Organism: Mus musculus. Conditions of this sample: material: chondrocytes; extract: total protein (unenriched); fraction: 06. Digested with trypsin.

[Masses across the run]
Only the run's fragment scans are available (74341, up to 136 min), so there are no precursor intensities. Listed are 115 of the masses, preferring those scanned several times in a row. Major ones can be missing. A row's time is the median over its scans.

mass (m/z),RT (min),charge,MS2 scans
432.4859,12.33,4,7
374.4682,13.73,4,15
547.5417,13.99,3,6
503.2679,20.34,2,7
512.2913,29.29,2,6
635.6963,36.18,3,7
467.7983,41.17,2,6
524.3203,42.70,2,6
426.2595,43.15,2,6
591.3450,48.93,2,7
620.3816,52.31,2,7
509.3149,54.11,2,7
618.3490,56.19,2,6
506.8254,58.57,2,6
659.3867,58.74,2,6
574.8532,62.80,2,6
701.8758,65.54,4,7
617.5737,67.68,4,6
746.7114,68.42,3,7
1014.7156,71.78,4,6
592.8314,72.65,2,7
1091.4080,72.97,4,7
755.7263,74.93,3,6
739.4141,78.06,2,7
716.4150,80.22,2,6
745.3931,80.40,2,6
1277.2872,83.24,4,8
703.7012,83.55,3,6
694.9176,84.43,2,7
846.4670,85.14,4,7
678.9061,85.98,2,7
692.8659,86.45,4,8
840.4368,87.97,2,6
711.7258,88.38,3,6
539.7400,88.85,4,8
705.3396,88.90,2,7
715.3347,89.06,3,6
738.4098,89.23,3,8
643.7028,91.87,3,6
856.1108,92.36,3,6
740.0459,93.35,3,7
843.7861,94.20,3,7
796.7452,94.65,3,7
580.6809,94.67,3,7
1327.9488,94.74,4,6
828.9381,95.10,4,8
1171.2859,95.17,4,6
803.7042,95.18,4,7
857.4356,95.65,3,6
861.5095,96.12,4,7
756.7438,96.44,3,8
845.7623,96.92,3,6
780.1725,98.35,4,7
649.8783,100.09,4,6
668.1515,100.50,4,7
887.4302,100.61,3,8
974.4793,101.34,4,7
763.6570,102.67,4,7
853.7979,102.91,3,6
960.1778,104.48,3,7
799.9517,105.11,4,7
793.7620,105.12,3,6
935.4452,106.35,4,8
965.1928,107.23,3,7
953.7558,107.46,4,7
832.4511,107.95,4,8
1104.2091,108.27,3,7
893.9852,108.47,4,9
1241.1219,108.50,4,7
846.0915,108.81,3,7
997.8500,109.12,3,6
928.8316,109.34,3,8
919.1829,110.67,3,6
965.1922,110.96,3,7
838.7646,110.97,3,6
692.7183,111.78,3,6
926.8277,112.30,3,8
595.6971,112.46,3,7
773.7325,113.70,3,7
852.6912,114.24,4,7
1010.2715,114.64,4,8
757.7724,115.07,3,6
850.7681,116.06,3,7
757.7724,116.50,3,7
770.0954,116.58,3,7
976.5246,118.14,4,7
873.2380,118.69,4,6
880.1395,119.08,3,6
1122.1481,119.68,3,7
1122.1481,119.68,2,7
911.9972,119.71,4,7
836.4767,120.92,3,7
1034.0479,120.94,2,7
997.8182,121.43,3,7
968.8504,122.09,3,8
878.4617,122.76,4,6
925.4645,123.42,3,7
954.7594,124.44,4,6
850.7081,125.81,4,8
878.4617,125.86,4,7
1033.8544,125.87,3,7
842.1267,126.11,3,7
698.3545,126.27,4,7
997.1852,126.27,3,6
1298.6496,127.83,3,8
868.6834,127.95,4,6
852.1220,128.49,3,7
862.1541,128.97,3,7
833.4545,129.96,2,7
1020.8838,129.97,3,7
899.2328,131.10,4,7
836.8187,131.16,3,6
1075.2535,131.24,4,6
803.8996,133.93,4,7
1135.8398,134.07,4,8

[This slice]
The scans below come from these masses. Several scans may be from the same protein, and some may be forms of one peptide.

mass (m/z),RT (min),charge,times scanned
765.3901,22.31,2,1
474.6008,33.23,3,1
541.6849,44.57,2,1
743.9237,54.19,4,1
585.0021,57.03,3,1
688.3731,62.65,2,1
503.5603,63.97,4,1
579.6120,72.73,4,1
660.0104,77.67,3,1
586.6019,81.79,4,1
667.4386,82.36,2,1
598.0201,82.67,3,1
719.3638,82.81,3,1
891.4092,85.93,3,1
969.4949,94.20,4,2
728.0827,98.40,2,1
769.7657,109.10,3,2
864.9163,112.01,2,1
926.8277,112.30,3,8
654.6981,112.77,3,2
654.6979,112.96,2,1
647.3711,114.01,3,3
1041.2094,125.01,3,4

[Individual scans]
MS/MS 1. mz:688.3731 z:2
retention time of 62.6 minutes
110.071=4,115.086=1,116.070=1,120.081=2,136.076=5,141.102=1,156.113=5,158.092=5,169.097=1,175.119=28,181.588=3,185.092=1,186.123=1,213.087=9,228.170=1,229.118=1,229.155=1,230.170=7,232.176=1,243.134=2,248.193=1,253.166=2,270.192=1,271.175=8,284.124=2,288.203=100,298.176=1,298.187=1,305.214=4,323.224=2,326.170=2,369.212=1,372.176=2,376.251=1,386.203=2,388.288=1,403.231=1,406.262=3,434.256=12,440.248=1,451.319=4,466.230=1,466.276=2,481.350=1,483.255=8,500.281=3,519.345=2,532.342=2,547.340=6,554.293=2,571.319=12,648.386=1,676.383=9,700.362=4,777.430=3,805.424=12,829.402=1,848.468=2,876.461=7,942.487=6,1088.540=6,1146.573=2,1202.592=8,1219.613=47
ID: [TMTpro]-ELEEAPDIR, probability 99%
From: RNA polymerase II subunit A C-terminal domain phosphatase (Ctdp1, Q7TSG2)
Peak annotations: y2+ = 288.203; y1+ = 175.119; b4+ = 805.424; y5+ = 571.319; b1+ = 434.256; b3+ = 676.383; int PD = 213.087; y2-NH3+ = 271.175; y4-NH3+ = 483.255; b5+ = 876.461; b2+ = 547.340; b7+ = 1088.540; y8+ = 942.487; y1-NH3+ = 158.092; cleaved tag = 305.214; y6+ = 700.362; a1+ = 406.262; y4+ = 500.281; a4+ = 777.430; int PDI = 326.170; y3-NH3+ = 386.203; int APD = 284.124; int LEE = 372.176; a2+ = 519.345; int LE = 243.134; a5+ = 848.468; y5-NH3+ = 554.293; int PD-CO = 185.092; y2-H2O+ = 270.192; y7+ = 829.402; int AP-CO = 141.102; a3+ = 648.386; y3+ = 403.231; int DI = 229.118; int AP = 169.097

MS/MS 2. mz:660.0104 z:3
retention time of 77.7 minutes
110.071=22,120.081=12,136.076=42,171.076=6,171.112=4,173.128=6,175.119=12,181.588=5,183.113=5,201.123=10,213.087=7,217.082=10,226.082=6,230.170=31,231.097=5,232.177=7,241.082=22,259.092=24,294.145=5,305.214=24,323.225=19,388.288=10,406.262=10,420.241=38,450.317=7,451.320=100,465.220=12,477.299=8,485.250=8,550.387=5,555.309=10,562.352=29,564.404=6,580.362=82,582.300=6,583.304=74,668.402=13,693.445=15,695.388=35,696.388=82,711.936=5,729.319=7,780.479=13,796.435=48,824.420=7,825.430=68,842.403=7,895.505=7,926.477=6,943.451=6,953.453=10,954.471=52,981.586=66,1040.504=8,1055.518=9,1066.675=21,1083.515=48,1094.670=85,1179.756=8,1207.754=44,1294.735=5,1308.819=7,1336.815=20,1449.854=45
ID: [TMTpro]-DYIEEEVTDEK[TMTpro], probability 99%
From: Rab3 GTPase-activating protein catalytic subunit (Rab3gap1, Q80UJ7)
Peak annotations: y1+ = 451.320; y2+ = 580.362; b3+ = 696.388; b2+ = 583.304; b4+ = 825.430; b5+ = 954.471; y4+ = 796.435; b6+ = 1083.515; Imm-Y = 136.076; b1+ = 420.241; y3+ = 695.388; y2-H2O+ = 562.352; int EE = 259.092; cleaved tag = 305.214; int EE-H2O = 241.082; int VT = 201.123; a2+ = 555.309; int TD = 217.082; a6+ = 1055.518; y5+ = 895.505; a5+ = 926.477; int VT-CO = 173.128; int VT-H2O = 183.113; int EE-CO = 231.097

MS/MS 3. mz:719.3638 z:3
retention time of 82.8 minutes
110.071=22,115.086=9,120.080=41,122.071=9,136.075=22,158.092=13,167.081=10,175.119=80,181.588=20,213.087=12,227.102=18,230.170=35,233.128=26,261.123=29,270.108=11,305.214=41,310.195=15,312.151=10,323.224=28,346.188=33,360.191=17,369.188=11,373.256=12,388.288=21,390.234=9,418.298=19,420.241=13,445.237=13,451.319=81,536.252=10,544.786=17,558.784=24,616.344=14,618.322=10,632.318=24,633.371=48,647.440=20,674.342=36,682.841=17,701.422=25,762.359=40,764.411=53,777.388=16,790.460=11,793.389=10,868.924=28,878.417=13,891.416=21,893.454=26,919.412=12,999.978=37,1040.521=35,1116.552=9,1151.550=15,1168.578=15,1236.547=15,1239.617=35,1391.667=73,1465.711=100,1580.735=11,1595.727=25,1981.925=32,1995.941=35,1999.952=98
ID: [TMTpro]-DRDPEAQFEMPYVVR, probability 99%
From: Protein arginine N-methyltransferase 5 (Prmt5, Q8CIG8)
Peak annotations: y12+ = 1465.711; y1+ = 175.119; y6+ = 764.411; y5+ = 633.371; cleaved tag = 305.214; Imm-F = 120.080; b10++ = 762.359; b3-NH3+ = 674.342; y8+ = 1040.521; y10+ = 1239.617; b3++ = 346.188; int PY = 261.123; y14++ = 868.924; int PY-CO = 233.128; y7+ = 893.454; b7++ = 558.784; b8++ = 632.318; Imm-Y = 136.075; int PE = 227.102; int PYV = 360.191; y9-NH3+ = 1151.550; y9+ = 1168.578; y5-NH3+ = 616.344; b1+ = 420.241; y1-NH3+ = 158.092; y3+ = 373.256; int DP = 213.087; int RDP = 369.188; y13+ = 1580.735; b7+ = 1116.552

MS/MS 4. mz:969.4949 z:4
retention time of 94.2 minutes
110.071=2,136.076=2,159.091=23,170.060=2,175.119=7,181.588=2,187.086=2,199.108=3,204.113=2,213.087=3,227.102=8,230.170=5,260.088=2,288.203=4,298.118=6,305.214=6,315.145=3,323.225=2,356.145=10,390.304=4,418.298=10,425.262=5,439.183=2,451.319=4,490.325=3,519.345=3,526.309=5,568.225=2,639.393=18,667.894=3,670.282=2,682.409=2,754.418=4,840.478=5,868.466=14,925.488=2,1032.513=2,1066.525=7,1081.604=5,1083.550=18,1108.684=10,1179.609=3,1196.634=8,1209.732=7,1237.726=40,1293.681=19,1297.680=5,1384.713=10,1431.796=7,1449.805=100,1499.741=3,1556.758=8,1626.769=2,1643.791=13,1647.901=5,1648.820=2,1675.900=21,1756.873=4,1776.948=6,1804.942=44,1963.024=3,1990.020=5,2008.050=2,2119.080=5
ID: [TMTpro]-IK[TMTpro]EEEPDPEEWQLSGDSTLNTNDLTHLR, probability 99%
From: Transcription factor Sp3 (Sp3, O70494)
Peak annotations: b7+ = 1449.805; b10+ = 1804.942; b5+ = 1237.726; Imm-W = 159.091; b9+ = 1675.900; y9+ = 1083.550; y5+ = 639.393; y7+ = 868.466; y15+ = 1643.791; b4+ = 1108.684; int EEP = 356.145; b1+ = 418.298; y12+ = 1384.713; y10+ = 1196.634; y14+ = 1556.758; int EP = 227.102; y9-NH3+ = 1066.525; b7-H2O+ = 1431.796; y1+ = 175.119; a5+ = 1209.732; cleaved tag = 305.214; a10+ = 1776.948; b12+ = 2119.080; y3+ = 425.262; y11+ = 1297.680; y4+ = 526.309; a9+ = 1647.901; y6+ = 754.418; y16+ = 1756.873; y2+ = 288.203; a1+ = 390.304; y13+ = 1499.741; int EP-CO = 199.108; b3++ = 490.325; int PD = 213.087; b6++ = 667.894; int WQ = 315.145; y10-NH3+ = 1179.609; int PDPEE = 568.225; int SGD = 260.088; y15-NH3+ = 1626.769; Imm-H = 110.071; int PEEWQ = 670.282; int EPDP = 439.183

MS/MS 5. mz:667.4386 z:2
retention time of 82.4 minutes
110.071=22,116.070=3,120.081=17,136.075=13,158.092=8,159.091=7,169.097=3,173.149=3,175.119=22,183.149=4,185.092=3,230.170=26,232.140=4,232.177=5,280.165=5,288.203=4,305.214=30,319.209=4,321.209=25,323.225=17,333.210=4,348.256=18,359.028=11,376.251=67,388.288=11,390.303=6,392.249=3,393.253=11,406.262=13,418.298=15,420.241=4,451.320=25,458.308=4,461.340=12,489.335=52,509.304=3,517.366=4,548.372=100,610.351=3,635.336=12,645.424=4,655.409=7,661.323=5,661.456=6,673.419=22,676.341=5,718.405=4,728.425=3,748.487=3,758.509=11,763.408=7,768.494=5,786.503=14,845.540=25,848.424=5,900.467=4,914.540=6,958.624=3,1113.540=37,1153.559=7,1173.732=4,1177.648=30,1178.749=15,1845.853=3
ID: [TMTpro]-ALPSIPK[TMTpro], probability 99%
From: Focal adhesion kinase 1 (Ptk2, P34152)
Peak annotations: y2+ = 548.372; b1+ = 376.251; b2+ = 489.335; cleaved tag = 305.214; y5+ = 845.540; y1+ = 451.320; b4+ = 673.419; a1+ = 348.256; b5+ = 786.503; a2+ = 461.340; a5+ = 758.509; b4-H2O+ = 655.409; y3+ = 661.456; b5-H2O+ = 768.494; a4+ = 645.424; y6+ = 958.624; y4+ = 748.487; int PS = 185.092

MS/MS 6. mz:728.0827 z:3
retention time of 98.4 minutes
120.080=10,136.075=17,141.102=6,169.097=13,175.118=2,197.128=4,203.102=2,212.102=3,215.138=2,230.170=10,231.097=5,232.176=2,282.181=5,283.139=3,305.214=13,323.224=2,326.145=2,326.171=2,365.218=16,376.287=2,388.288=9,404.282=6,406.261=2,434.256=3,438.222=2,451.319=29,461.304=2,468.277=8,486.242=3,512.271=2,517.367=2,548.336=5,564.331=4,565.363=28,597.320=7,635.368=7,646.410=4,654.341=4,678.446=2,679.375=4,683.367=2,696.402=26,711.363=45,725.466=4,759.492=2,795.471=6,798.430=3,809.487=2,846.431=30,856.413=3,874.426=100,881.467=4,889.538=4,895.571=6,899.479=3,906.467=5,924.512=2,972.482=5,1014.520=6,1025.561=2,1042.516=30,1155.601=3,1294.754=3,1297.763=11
ID: [TMTpro]-ELC[Carbamidomethyl]AQPGQVVAPGALLVR, probability 70%; or [TMTpro]-EDEIRESVEIINK[TMTpro], probability 5%; or anything else, probability 25%
Another sequence also explains some of the peaks.
From: RNA polymerase II subunit A C-terminal domain phosphatase (Ctdp1, Q7TSG2), if the peptide is right
Peak annotations (best match): cleaved tag = 305.214; y9+ = 895.571; b5+ = 906.467; a3+ = 679.375; y7+ = 725.466; b1+ = 434.256; a1+ = 406.261; y1+ = 175.118
Probable co-eluting peptide: [TMTpro]-YEGGYPALTEVMNK[TMTpro]/3 at m/z 727.39, with y1+ = 451.319; y2+ = 565.363; b2+ = 597.320; b3+ = 654.341; y3+ = 696.402; b4+ = 711.363; y4+ = 795.471; b5+ = 874.426; y5+ = 924.512; y6+ = 1025.561; b7+ = 1042.516; b8+ = 1155.601

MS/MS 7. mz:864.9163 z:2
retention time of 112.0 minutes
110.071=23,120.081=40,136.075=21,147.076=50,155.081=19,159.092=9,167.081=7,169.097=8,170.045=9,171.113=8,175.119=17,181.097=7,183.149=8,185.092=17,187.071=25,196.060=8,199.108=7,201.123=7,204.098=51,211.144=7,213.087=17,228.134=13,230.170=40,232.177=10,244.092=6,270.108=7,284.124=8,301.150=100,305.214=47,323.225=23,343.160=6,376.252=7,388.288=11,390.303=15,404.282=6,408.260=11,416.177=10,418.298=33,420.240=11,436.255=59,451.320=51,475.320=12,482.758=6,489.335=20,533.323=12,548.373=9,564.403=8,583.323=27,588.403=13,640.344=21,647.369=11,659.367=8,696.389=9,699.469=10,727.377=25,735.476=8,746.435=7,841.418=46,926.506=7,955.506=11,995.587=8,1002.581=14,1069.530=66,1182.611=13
ID: [TMTpro]-MFGSNLDLMDPGQ, probability 99%
From: cAMP-dependent protein kinase type II-alpha regulatory subunit (Prkar2a, P12367)
Peak annotations: y3+ = 301.150; b7+ = 1069.530; b1+ = 436.255; y2+ = 204.098; y1+ = 147.076; cleaved tag = 305.214; b5+ = 841.418; Imm-F = 120.081; b2+ = 583.323; y2-NH3+ = 187.071; b4+ = 727.377; b3+ = 640.344; int PG = 155.081; int DP = 213.087; int DP-CO = 185.092; b8+ = 1182.611; int NL = 228.134; a1+ = 408.260; y4+ = 416.177; y3-NH3+ = 284.124; int DPG = 270.108; int NLD = 343.160

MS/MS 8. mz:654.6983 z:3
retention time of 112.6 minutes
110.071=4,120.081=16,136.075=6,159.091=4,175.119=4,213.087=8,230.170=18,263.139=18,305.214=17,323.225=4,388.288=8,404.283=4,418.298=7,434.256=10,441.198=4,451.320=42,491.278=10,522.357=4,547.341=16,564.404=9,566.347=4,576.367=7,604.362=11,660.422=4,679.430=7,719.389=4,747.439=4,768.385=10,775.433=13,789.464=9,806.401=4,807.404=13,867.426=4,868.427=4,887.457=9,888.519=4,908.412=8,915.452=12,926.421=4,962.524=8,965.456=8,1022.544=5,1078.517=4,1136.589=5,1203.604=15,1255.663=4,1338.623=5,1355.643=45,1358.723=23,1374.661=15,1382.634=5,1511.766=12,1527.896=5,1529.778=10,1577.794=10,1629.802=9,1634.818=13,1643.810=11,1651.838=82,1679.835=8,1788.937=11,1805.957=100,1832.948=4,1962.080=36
ID: [TMTpro]-EGIPALDNFLDK[TMTpro] and a sodium ion in place of a proton (+21.982 Da), position not fixed by the fragments, probability 90%
From: Elongation factor 2 (Eef2, P58252)
Peak annotations: y1+ = 451.320; precursor+ = 1962.080; y9+ = 1358.723; cleaved tag = 305.214; Imm-F = 120.081; b11+ = 1511.766; b3+ = 604.362; b1+ = 434.256; b2+ = 491.278; y3+ = 679.430; a3+ = 576.367; b7+ = 1022.544; b8+ = 1136.589; y2+ = 566.347

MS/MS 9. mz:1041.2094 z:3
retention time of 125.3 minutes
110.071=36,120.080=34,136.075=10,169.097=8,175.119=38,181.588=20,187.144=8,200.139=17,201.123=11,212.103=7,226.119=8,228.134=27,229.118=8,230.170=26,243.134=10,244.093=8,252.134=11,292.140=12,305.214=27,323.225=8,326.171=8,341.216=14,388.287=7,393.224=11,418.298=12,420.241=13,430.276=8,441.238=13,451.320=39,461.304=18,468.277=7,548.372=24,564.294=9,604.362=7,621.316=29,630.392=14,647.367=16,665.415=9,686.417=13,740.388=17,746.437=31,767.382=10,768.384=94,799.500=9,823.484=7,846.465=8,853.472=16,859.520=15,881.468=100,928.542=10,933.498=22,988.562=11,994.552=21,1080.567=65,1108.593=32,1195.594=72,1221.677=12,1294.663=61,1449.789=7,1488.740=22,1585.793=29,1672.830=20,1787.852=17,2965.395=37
ID: [TMTpro]-DGSGFLINLIDSPGHVDFSSEVTAALR, probability 99%
From: Elongation factor 2 (Eef2, P58252)
Peak annotations: b6+ = 881.468; b5+ = 768.384; y11+ = 1195.594; y10+ = 1080.567; y12+ = 1294.663; y1+ = 175.119; Imm-H = 110.071; Imm-F = 120.080; b8+ = 1108.593; y15+ = 1585.793; b4+ = 621.316; cleaved tag = 305.214; int IN = 228.134; y9+ = 933.498; y14+ = 1488.740; b7+ = 994.552; y16+ = 1672.830; int IN-CO = 200.139; y17+ = 1787.852; a5+ = 740.388; a6+ = 853.472; int LIN = 341.216; y6+ = 630.392; b1+ = 420.241; int PGH = 292.140; b9+ = 1221.677; int VT = 201.123; b3+ = 564.294; int ID = 229.118; y8+ = 846.465; y4+ = 430.276; b11+ = 1449.789

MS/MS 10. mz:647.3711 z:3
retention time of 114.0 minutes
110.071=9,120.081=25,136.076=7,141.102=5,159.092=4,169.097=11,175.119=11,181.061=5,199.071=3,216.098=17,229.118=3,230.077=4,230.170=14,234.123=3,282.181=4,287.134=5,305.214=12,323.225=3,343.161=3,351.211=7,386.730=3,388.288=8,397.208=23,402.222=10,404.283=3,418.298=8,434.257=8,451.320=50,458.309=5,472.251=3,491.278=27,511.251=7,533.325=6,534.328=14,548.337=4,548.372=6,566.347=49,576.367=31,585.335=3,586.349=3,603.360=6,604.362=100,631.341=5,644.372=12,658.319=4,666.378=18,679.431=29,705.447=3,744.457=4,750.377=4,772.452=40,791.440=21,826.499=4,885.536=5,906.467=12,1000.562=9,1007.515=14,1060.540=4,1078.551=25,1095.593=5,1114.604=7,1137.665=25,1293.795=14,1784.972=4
Compared with scan 8, the neutral mass is about 21.98 Da lighter. Shared peaks include that scan's b1+, b2+, b3+, y1+, y2+ and y3+. Shifted by that mass: scan 8's b7+ to 1000.562, b8+ to 1114.604.
ID: [TMTpro]-EGIPALDNFLDK[TMTpro], probability 99%
From: Elongation factor 2 (Eef2, P58252)
Peak annotations: b3+ = 604.362; y1+ = 451.320; y2+ = 566.347; b5+ = 772.452; a3+ = 576.367; y3+ = 679.431; b2+ = 491.278; Imm-F = 120.081; int PALD = 397.208; cleaved tag = 305.214; int PA = 169.097; b7+ = 1000.562; b1+ = 434.257; b8+ = 1114.604; int PALDN = 511.251; b6+ = 885.536; int PA-CO = 141.102; y4+ = 826.499; int PALDNF = 658.319; a5+ = 744.457; int IPA = 282.181; int DN = 230.077; y2-H2O+ = 548.337; int LDN = 343.161; int LD = 229.118; b3-H2O+ = 586.349

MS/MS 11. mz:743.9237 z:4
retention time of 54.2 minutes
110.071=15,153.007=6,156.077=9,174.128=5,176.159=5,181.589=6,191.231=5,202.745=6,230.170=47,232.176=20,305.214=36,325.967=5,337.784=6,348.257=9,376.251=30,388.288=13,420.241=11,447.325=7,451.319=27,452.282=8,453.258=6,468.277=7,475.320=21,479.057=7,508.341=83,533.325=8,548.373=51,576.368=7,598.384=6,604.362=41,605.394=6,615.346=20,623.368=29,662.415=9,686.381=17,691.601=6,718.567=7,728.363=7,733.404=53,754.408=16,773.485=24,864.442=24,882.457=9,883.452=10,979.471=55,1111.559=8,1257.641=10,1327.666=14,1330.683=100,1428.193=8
ID: [TMTpro]-DLAETNNQHQQALK[TMTpro]PQPK[TMTpro], probability 99%
From: Golgi membrane protein 1 (Golm1, Q91XA2)
Peak annotations: b4+ = 733.404; y2+ = 548.373; b3+ = 604.362; cleaved tag = 305.214; y1+ = 451.319; y4+ = 773.485; Imm-H = 110.071; b9+ = 1327.666; b1+ = 420.241; b2+ = 533.325; b10++ = 728.363; a3+ = 576.368

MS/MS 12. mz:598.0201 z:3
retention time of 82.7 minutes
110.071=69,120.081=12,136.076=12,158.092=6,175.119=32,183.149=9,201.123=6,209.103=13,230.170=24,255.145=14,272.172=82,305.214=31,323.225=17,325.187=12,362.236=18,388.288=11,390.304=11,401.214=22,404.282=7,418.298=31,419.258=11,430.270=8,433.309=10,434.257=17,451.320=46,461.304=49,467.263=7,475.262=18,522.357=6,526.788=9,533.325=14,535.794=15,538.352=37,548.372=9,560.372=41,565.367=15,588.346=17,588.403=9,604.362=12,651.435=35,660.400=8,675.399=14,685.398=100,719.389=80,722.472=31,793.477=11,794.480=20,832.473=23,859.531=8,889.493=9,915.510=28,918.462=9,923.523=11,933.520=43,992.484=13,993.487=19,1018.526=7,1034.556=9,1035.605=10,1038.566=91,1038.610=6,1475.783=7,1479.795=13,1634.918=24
ID: [TMTpro]-EVADITHALSK[TMTpro], probability 99%
From: Rab3 GTPase-activating protein catalytic subunit (Rab3gap1, Q80UJ7)
Peak annotations: b4+ = 719.389; Imm-H = 110.071; y1+ = 451.320; b6+ = 933.520; y2+ = 538.352; y3+ = 651.435; cleaved tag = 305.214; y4+ = 722.472; b6-H2O+ = 915.510; b5+ = 832.473; b1+ = 434.257; b7++ = 535.794; b2+ = 533.325; b3+ = 604.362; y1-H2O+ = 433.309; b7-H2O++ = 526.788; y5+ = 859.531; y5++ = 430.270

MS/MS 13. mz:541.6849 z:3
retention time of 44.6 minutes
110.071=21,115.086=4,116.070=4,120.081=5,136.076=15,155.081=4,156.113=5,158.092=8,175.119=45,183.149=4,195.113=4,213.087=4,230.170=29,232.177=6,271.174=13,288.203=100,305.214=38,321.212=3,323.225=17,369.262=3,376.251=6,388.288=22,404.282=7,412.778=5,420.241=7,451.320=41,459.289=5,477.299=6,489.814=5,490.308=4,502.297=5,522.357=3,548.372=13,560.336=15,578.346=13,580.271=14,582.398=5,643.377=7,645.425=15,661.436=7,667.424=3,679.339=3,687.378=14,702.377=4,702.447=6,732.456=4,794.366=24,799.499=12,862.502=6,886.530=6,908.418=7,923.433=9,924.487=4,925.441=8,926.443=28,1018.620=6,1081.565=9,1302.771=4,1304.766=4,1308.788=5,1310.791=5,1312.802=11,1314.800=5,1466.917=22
ID: [TMTpro]-K[TMTpro]SPGPPK[TMTpro], probability 99%
From: Phosphatase and actin regulator (Phactr2, B1AVP0)
Peak annotations: y1+ = 451.320; cleaved tag = 305.214; y3+ = 645.425; y2+ = 548.372; y5+ = 799.499; y4+ = 702.447; y6+ = 886.530; b4++ = 489.814; b2++ = 412.778; b1++ = 369.262

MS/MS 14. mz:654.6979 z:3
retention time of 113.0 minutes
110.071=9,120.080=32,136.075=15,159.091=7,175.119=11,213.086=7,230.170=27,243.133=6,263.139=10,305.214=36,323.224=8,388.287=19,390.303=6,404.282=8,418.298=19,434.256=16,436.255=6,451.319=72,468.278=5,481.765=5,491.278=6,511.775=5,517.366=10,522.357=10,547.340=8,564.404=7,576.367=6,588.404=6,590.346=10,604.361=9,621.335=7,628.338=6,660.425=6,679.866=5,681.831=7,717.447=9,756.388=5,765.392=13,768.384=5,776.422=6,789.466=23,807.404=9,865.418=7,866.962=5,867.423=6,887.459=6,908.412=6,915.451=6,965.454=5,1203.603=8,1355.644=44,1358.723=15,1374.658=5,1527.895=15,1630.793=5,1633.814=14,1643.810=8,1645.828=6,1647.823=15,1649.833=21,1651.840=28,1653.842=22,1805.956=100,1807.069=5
ID: [TMTpro]-EGIPALDNFLDK[TMTpro] with a sodium ion in place of a proton (+21.982 Da); the site is not settled, probability 40%; or anything else, probability 60%
From: Elongation factor 2 (Eef2, P58252), if the peptide is right
Peak annotations: y1+ = 451.319; cleaved tag = 305.214; Imm-F = 120.080; b1+ = 434.256; y9+ = 1358.723; b3+ = 604.361; b2+ = 491.278; a3+ = 576.367; y9++ = 679.866; y5++ = 481.765

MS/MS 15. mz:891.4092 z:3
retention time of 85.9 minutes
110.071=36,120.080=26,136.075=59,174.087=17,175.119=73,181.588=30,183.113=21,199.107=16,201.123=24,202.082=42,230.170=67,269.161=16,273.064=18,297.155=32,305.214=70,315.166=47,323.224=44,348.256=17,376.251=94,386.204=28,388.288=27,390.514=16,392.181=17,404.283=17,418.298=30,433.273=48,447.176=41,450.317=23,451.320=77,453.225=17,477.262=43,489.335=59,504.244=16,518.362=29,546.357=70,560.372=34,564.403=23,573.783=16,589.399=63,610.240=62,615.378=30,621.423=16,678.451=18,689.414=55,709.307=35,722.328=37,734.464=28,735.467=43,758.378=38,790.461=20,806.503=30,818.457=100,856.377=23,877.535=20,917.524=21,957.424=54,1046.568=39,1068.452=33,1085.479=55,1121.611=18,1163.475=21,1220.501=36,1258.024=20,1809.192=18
ID: [TMTpro]-ALAEEVEVQDGPNDDGEM[Oxidation]FMR, probability 70%; or [TMTpro]-ALAEEVEVQDGP[Oxidation]NDDGEMFMR, probability 15%; or [TMTpro]-ALAEEVEVQDGPNDDGEMFM[Oxidation]R, probability 5%
Same sequence; the site is what is uncertain.
From: Cytochrome c1, heme protein, mitochondrial (Cyc1, Q9D0M3)
Peak annotations (best match): b5+ = 818.457; b1+ = 376.251; y1+ = 175.119; cleaved tag = 305.214; b2+ = 489.335; b4+ = 689.414; b7+ = 1046.568; y6-CH4SO+ = 722.328; y11-CH4SO+ = 1220.501; b3+ = 560.372; Imm-F = 120.080; y10-CH4SO+ = 1163.475; b6+ = 917.524; a5+ = 790.461; y3+ = 453.225; a1+ = 348.256

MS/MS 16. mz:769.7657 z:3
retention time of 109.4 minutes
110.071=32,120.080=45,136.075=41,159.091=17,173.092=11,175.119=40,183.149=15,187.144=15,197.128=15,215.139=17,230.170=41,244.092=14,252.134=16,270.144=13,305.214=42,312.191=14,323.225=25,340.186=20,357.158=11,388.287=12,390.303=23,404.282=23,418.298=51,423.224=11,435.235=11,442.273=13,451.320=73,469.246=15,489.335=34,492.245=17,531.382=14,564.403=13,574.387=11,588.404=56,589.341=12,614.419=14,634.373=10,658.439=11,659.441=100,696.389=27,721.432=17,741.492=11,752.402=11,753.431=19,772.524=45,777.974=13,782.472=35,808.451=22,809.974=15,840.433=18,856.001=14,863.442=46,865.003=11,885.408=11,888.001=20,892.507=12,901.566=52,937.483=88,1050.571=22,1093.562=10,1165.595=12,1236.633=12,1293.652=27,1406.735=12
ID: [TMTpro]-IAVALEIGADLPSNHVIDR, probability 90%
From: Protein arginine N-methyltransferase 5 (Prmt5, Q8CIG8)
Peak annotations: b4+ = 659.441; y8+ = 937.483; b3+ = 588.404; b6+ = 901.566; b1+ = 418.298; b5+ = 772.524; cleaved tag = 305.214; y1+ = 175.119; b2+ = 489.335; Imm-H = 110.071; y12+ = 1293.652; a1+ = 390.303; y9+ = 1050.571; y7+ = 840.433; y8++ = 469.246; int GAD = 244.092; y13+ = 1406.735; y10+ = 1165.595; y11+ = 1236.633

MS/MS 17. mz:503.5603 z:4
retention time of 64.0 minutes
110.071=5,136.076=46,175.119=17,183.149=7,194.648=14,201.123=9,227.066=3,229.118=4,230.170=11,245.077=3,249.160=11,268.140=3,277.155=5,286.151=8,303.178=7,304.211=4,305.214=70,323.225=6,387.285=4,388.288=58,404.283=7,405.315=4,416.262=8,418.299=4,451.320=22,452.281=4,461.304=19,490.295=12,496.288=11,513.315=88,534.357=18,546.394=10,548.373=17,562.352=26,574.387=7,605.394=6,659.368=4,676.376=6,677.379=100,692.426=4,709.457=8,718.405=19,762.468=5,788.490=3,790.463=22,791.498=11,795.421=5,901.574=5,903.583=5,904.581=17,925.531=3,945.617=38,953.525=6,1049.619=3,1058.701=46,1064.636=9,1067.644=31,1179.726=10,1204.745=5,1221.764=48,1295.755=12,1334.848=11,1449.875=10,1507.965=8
ID: [TMTpro]-KEDLYLK[TMTpro]PIQR, probability 85%; or K[TMTpro]EDLYLK[TMTpro]PIQR, probability 10%
Same sequence; the site is what is uncertain.
From: Elongation factor 2 (Eef2, P58252)
Peak annotations (best match): b3+ = 677.379; y4+ = 513.315; cleaved tag = 305.214; y7+ = 1221.764; y6+ = 1058.701; Imm-Y = 136.076; y5+ = 945.617; b2+ = 562.352; b4+ = 790.463; a2+ = 534.357; y1+ = 175.119; int LY-CO = 249.160; y8+ = 1334.848; y4-NH3+ = 496.288; int LK[TMTpro] = 546.394; y9+ = 1449.875; int DL-CO = 201.123; y2-NH3+ = 286.151; y3+ = 416.262; int YLK[TMTpro] = 709.457; y2+ = 303.178; b5+ = 953.525; a4+ = 762.468; y7-NH3+ = 1204.745; int LY = 277.155; a1+ = 405.315; b3-H2O+ = 659.368; int DL = 229.118; int ED = 245.077; a5+ = 925.531; int ED-H2O = 227.066

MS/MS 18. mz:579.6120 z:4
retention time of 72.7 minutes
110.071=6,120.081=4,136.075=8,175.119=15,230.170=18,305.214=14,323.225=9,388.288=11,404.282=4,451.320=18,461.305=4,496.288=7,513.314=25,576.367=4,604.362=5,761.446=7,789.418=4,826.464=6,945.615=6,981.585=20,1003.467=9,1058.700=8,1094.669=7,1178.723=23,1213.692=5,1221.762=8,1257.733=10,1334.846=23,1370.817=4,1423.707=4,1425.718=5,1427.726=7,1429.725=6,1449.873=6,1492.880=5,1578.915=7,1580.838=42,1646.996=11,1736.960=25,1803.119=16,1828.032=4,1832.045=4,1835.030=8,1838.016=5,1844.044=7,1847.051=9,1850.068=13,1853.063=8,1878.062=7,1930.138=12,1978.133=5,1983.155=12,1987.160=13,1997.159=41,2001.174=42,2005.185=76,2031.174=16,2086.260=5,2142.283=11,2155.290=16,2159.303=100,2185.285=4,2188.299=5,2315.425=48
Relative to scan 17, this peptide measures about 304.21 Da heavier. Shared peaks include scan 17's y1+, y4+, y5+, y6+, y7+, y8+ and y9+. Moved by the same mass: that scan's b3+ to 981.585, b4+ to 1094.669, b5+ to 1257.733.
ID: [TMTpro]-K[TMTpro]EDLYLK[TMTpro]PIQR, probability 99%
From: Elongation factor 2 (Eef2, P58252)
Peak annotations: precursor+ = 2315.425; y4+ = 513.314; y8+ = 1334.846; b3+ = 981.585; b7+ = 1803.119; y1+ = 175.119; cleaved tag = 305.214; b5+ = 1257.733; y6+ = 1058.700; y7+ = 1221.762; Imm-Y = 136.075; y10+ = 1578.915; b4+ = 1094.669; y4-NH3+ = 496.288; y9+ = 1449.873; y5+ = 945.615; b6+ = 1370.817

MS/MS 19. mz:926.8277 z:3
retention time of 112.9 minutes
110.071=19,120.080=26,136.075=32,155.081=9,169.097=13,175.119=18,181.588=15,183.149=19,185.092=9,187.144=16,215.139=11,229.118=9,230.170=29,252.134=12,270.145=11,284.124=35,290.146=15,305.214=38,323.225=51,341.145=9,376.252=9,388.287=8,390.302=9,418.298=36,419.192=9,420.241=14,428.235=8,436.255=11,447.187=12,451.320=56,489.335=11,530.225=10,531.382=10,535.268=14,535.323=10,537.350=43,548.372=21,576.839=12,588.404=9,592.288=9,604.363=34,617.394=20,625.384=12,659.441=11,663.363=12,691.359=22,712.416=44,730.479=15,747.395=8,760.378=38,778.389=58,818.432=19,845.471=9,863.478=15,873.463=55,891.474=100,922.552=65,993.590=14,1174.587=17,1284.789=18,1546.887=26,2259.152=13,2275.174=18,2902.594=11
ID: [TMTpro]-DDGVSIPGEYTSFLAPISSSK[TMTpro], probability 99%
From: Protein arginine N-methyltransferase 5 (Prmt5, Q8CIG8)
Peak annotations: b6+ = 891.474; y6+ = 922.552; b5+ = 778.389; y1+ = 451.320; b6-H2O+ = 873.463; y4+ = 712.416; cleaved tag = 305.214; b5-H2O+ = 760.378; int PGE = 284.124; Imm-Y = 136.075; Imm-F = 120.080; b4+ = 691.359; b9+ = 1174.587; a6+ = 863.478; y7+ = 993.590; b2+ = 535.268; b1+ = 420.241; int AP = 169.097; int PGEY = 447.187; y3+ = 625.384; a4+ = 663.363; int PG = 155.081; b3+ = 592.288

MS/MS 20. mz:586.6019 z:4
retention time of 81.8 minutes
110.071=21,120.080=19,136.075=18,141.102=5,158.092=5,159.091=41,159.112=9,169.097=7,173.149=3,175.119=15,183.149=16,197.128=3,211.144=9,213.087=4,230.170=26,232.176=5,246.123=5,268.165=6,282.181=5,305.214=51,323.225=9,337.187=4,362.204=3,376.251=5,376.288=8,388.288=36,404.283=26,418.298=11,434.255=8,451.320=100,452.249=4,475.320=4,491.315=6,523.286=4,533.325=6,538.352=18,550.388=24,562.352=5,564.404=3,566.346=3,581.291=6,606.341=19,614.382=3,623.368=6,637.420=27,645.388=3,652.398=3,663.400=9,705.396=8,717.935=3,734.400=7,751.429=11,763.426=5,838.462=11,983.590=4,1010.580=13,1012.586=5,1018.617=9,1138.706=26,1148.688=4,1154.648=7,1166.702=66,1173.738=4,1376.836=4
ID: [TMTpro]-VSDQK[TMTpro]PLGSWSVK[TMTpro], probability 99%
From: Nucleolar protein 11 (Nol11, Q8BJW5)
Peak annotations: y1+ = 451.320; b5+ = 1166.702; cleaved tag = 305.214; Imm-W = 159.091; y3+ = 637.420; a5+ = 1138.706; b1+ = 404.283; y2+ = 550.388; b3+ = 606.341; int PL-CO = 183.149; int PL = 211.144; a1+ = 376.288; b4+ = 734.400; b2+ = 491.315; int PLG = 268.165; int SDQK[TMTpro] = 763.426; b7+ = 1376.836; b5-H2O+ = 1148.688

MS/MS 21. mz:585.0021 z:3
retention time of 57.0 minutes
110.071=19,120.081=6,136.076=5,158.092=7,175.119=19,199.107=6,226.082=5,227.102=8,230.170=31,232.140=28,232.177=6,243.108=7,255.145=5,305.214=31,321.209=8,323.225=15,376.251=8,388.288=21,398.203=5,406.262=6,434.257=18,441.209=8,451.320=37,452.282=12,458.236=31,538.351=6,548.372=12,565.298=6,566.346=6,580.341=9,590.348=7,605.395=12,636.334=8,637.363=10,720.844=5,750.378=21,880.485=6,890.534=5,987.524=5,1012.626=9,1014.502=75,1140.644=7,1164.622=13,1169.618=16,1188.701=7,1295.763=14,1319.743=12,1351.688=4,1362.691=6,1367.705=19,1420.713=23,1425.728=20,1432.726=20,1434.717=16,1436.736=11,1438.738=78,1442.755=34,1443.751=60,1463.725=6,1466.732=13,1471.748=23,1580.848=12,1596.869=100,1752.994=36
ID: [TMTpro]-EMANLK[TMTpro]PEGR, probability 99%
From: Rab3 GTPase-activating protein catalytic subunit (Rab3gap1, Q80UJ7)
Peak annotations: precursor+ = 1752.994; cleaved tag = 305.214; y4+ = 458.236; y2+ = 232.140; b4+ = 750.378; y1+ = 175.119; b1+ = 434.257; b6+ = 1295.763; y9+ = 1319.743; b3+ = 636.334; y4-NH3+ = 441.209; y1-NH3+ = 158.092; y8+ = 1188.701; b2+ = 565.298; a1+ = 406.262; y5+ = 890.534

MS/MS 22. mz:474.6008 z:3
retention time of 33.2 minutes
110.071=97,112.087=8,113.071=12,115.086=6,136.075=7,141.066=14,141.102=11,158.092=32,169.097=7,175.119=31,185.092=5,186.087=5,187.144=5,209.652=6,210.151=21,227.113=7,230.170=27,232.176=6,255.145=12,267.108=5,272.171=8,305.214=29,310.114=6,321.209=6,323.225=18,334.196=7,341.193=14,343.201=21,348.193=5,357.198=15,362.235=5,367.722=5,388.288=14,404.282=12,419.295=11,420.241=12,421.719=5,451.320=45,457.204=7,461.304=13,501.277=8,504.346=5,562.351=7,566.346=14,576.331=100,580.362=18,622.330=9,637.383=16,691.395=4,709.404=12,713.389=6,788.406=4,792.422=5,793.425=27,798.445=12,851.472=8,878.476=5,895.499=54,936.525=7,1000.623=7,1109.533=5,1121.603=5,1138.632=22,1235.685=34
ID: [TMTpro]-VGDHEEK[TMTpro], probability 99%
From: Protein arginine N-methyltransferase 6 (Prmt6, Q6NZB1)
Peak annotations: b3+ = 576.331; Imm-H = 110.071; y1+ = 451.320; cleaved tag = 305.214; y2+ = 580.362; b4++ = 357.198; b2+ = 461.304; y3+ = 709.404; b1+ = 404.282; y2-H2O+ = 562.351; int GDH = 310.114; b4+ = 713.389; b4-H2O++ = 348.193; b5++ = 421.719; y3-H2O+ = 691.395

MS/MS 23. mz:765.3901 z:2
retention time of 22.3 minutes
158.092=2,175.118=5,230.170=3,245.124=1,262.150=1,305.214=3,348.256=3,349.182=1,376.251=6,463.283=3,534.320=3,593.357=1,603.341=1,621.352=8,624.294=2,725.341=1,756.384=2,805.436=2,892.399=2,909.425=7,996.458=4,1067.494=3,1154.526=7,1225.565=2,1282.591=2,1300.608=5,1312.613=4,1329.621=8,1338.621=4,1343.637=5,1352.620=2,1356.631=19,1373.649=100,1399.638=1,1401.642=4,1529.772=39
ID: [TMTpro]-ASASPSTSSTSSR, probability 99%
From: Phosphatase and actin regulator (Phactr2, B1AVP0)
Peak annotations: precursor+ = 1529.772; b4+ = 621.352; y12+ = 1154.526; y9+ = 909.425; b1+ = 376.251; y1+ = 175.118; y10+ = 996.458; b3+ = 534.320; y11+ = 1067.494; a1+ = 348.256; b2+ = 463.283; cleaved tag = 305.214; precursor-H2O++ = 756.384; y9-NH3+ = 892.399; y6+ = 624.294; y1-NH3+ = 158.092; b6+ = 805.436; y2-NH3+ = 245.124; y2+ = 262.150; b4-H2O+ = 603.341; y3+ = 349.182; y7+ = 725.341; a4+ = 593.357

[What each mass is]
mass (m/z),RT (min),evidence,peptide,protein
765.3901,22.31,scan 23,[TMTpro]-ASASPSTSSTSSR,Phactr2
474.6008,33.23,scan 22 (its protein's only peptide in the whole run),[TMTpro]-VGDHEEK[TMTpro],Prmt6 (rests on one peptide)
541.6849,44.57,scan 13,[TMTpro]-K[TMTpro]SPGPPK[TMTpro],Phactr2
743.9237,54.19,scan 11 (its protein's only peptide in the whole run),[TMTpro]-DLAETNNQHQQALK[TMTpro]PQPK[TMTpro],Golm1 (rests on one peptide)
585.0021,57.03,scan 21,[TMTpro]-EMANLK[TMTpro]PEGR,Rab3gap1
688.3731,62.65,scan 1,[TMTpro]-ELEEAPDIR,Ctdp1
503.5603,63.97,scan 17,[TMTpro]-KEDLYLK[TMTpro]PIQR (site uncertain),Eef2
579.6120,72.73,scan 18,[TMTpro]-K[TMTpro]EDLYLK[TMTpro]PIQR,Eef2
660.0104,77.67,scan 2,[TMTpro]-DYIEEEVTDEK[TMTpro],Rab3gap1
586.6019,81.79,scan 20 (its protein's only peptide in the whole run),[TMTpro]-VSDQK[TMTpro]PLGSWSVK[TMTpro],Nol11 (rests on one peptide)
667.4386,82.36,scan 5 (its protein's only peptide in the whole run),[TMTpro]-ALPSIPK[TMTpro],Ptk2 (rests on one peptide)
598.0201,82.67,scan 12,[TMTpro]-EVADITHALSK[TMTpro],Rab3gap1
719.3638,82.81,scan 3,[TMTpro]-DRDPEAQFEMPYVVR,Prmt5
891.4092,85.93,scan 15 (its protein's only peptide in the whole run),[TMTpro]-ALAEEVEVQDGPNDDGEM[Oxidation]FMR (site uncertain),Cyc1 (rests on one peptide)
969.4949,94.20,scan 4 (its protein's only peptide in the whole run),[TMTpro]-IK[TMTpro]EEEPDPEEWQLSGDSTLNTNDLTHLR,Sp3 (rests on one peptide)
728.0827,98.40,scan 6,[TMTpro]-ELC[Carbamidomethyl]AQPGQVVAPGALLVR (uncertain),"Ctdp1, if the peptide is right"
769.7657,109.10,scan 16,[TMTpro]-IAVALEIGADLPSNHVIDR,Prmt5
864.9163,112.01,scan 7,[TMTpro]-MFGSNLDLMDPGQ,Prkar2a
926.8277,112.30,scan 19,[TMTpro]-DDGVSIPGEYTSFLAPISSSK[TMTpro],Prmt5
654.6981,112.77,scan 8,[TMTpro]-EGIPALDNFLDK[TMTpro] with a sodium ion in place of a proton (+21.982 Da); the site is not settled,Eef2
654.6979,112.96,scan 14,[TMTpro]-EGIPALDNFLDK[TMTpro] + a sodium ion in place of a proton (+21.982 Da) (site open) (only a guess),"Eef2, if the peptide is right"
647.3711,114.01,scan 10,[TMTpro]-EGIPALDNFLDK[TMTpro],Eef2
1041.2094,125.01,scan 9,[TMTpro]-DGSGFLINLIDSPGHVDFSSEVTAALR,Eef2

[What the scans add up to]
- Scans 2, 12 and 21: 3 peptides of Rab3 GTPase-activating protein catalytic subunit (Rab3gap1, Q80UJ7). These scans cover residues 356-366, 610-619 and 706-716 of its 981 residues.
- Scans 3, 16 and 19: 3 peptides of Protein arginine N-methyltransferase 5 (Prmt5, Q8CIG8). These scans cover residues 202-220, 459-479 and 491-505 of its 637 residues.
- Scans 8, 9, 10, 17 and 18: 3 peptides of Elongation factor 2 (Eef2, P58252). These scans cover residues 94-120, 439-449 and 846-857 of its 858 residues. Scan 14 may belong here too.
- Scans 13 and 23: 2 peptides of Phosphatase and actin regulator (Phactr2, B1AVP0). These scans cover residues 171-177 and 234-246 of its 632 residues.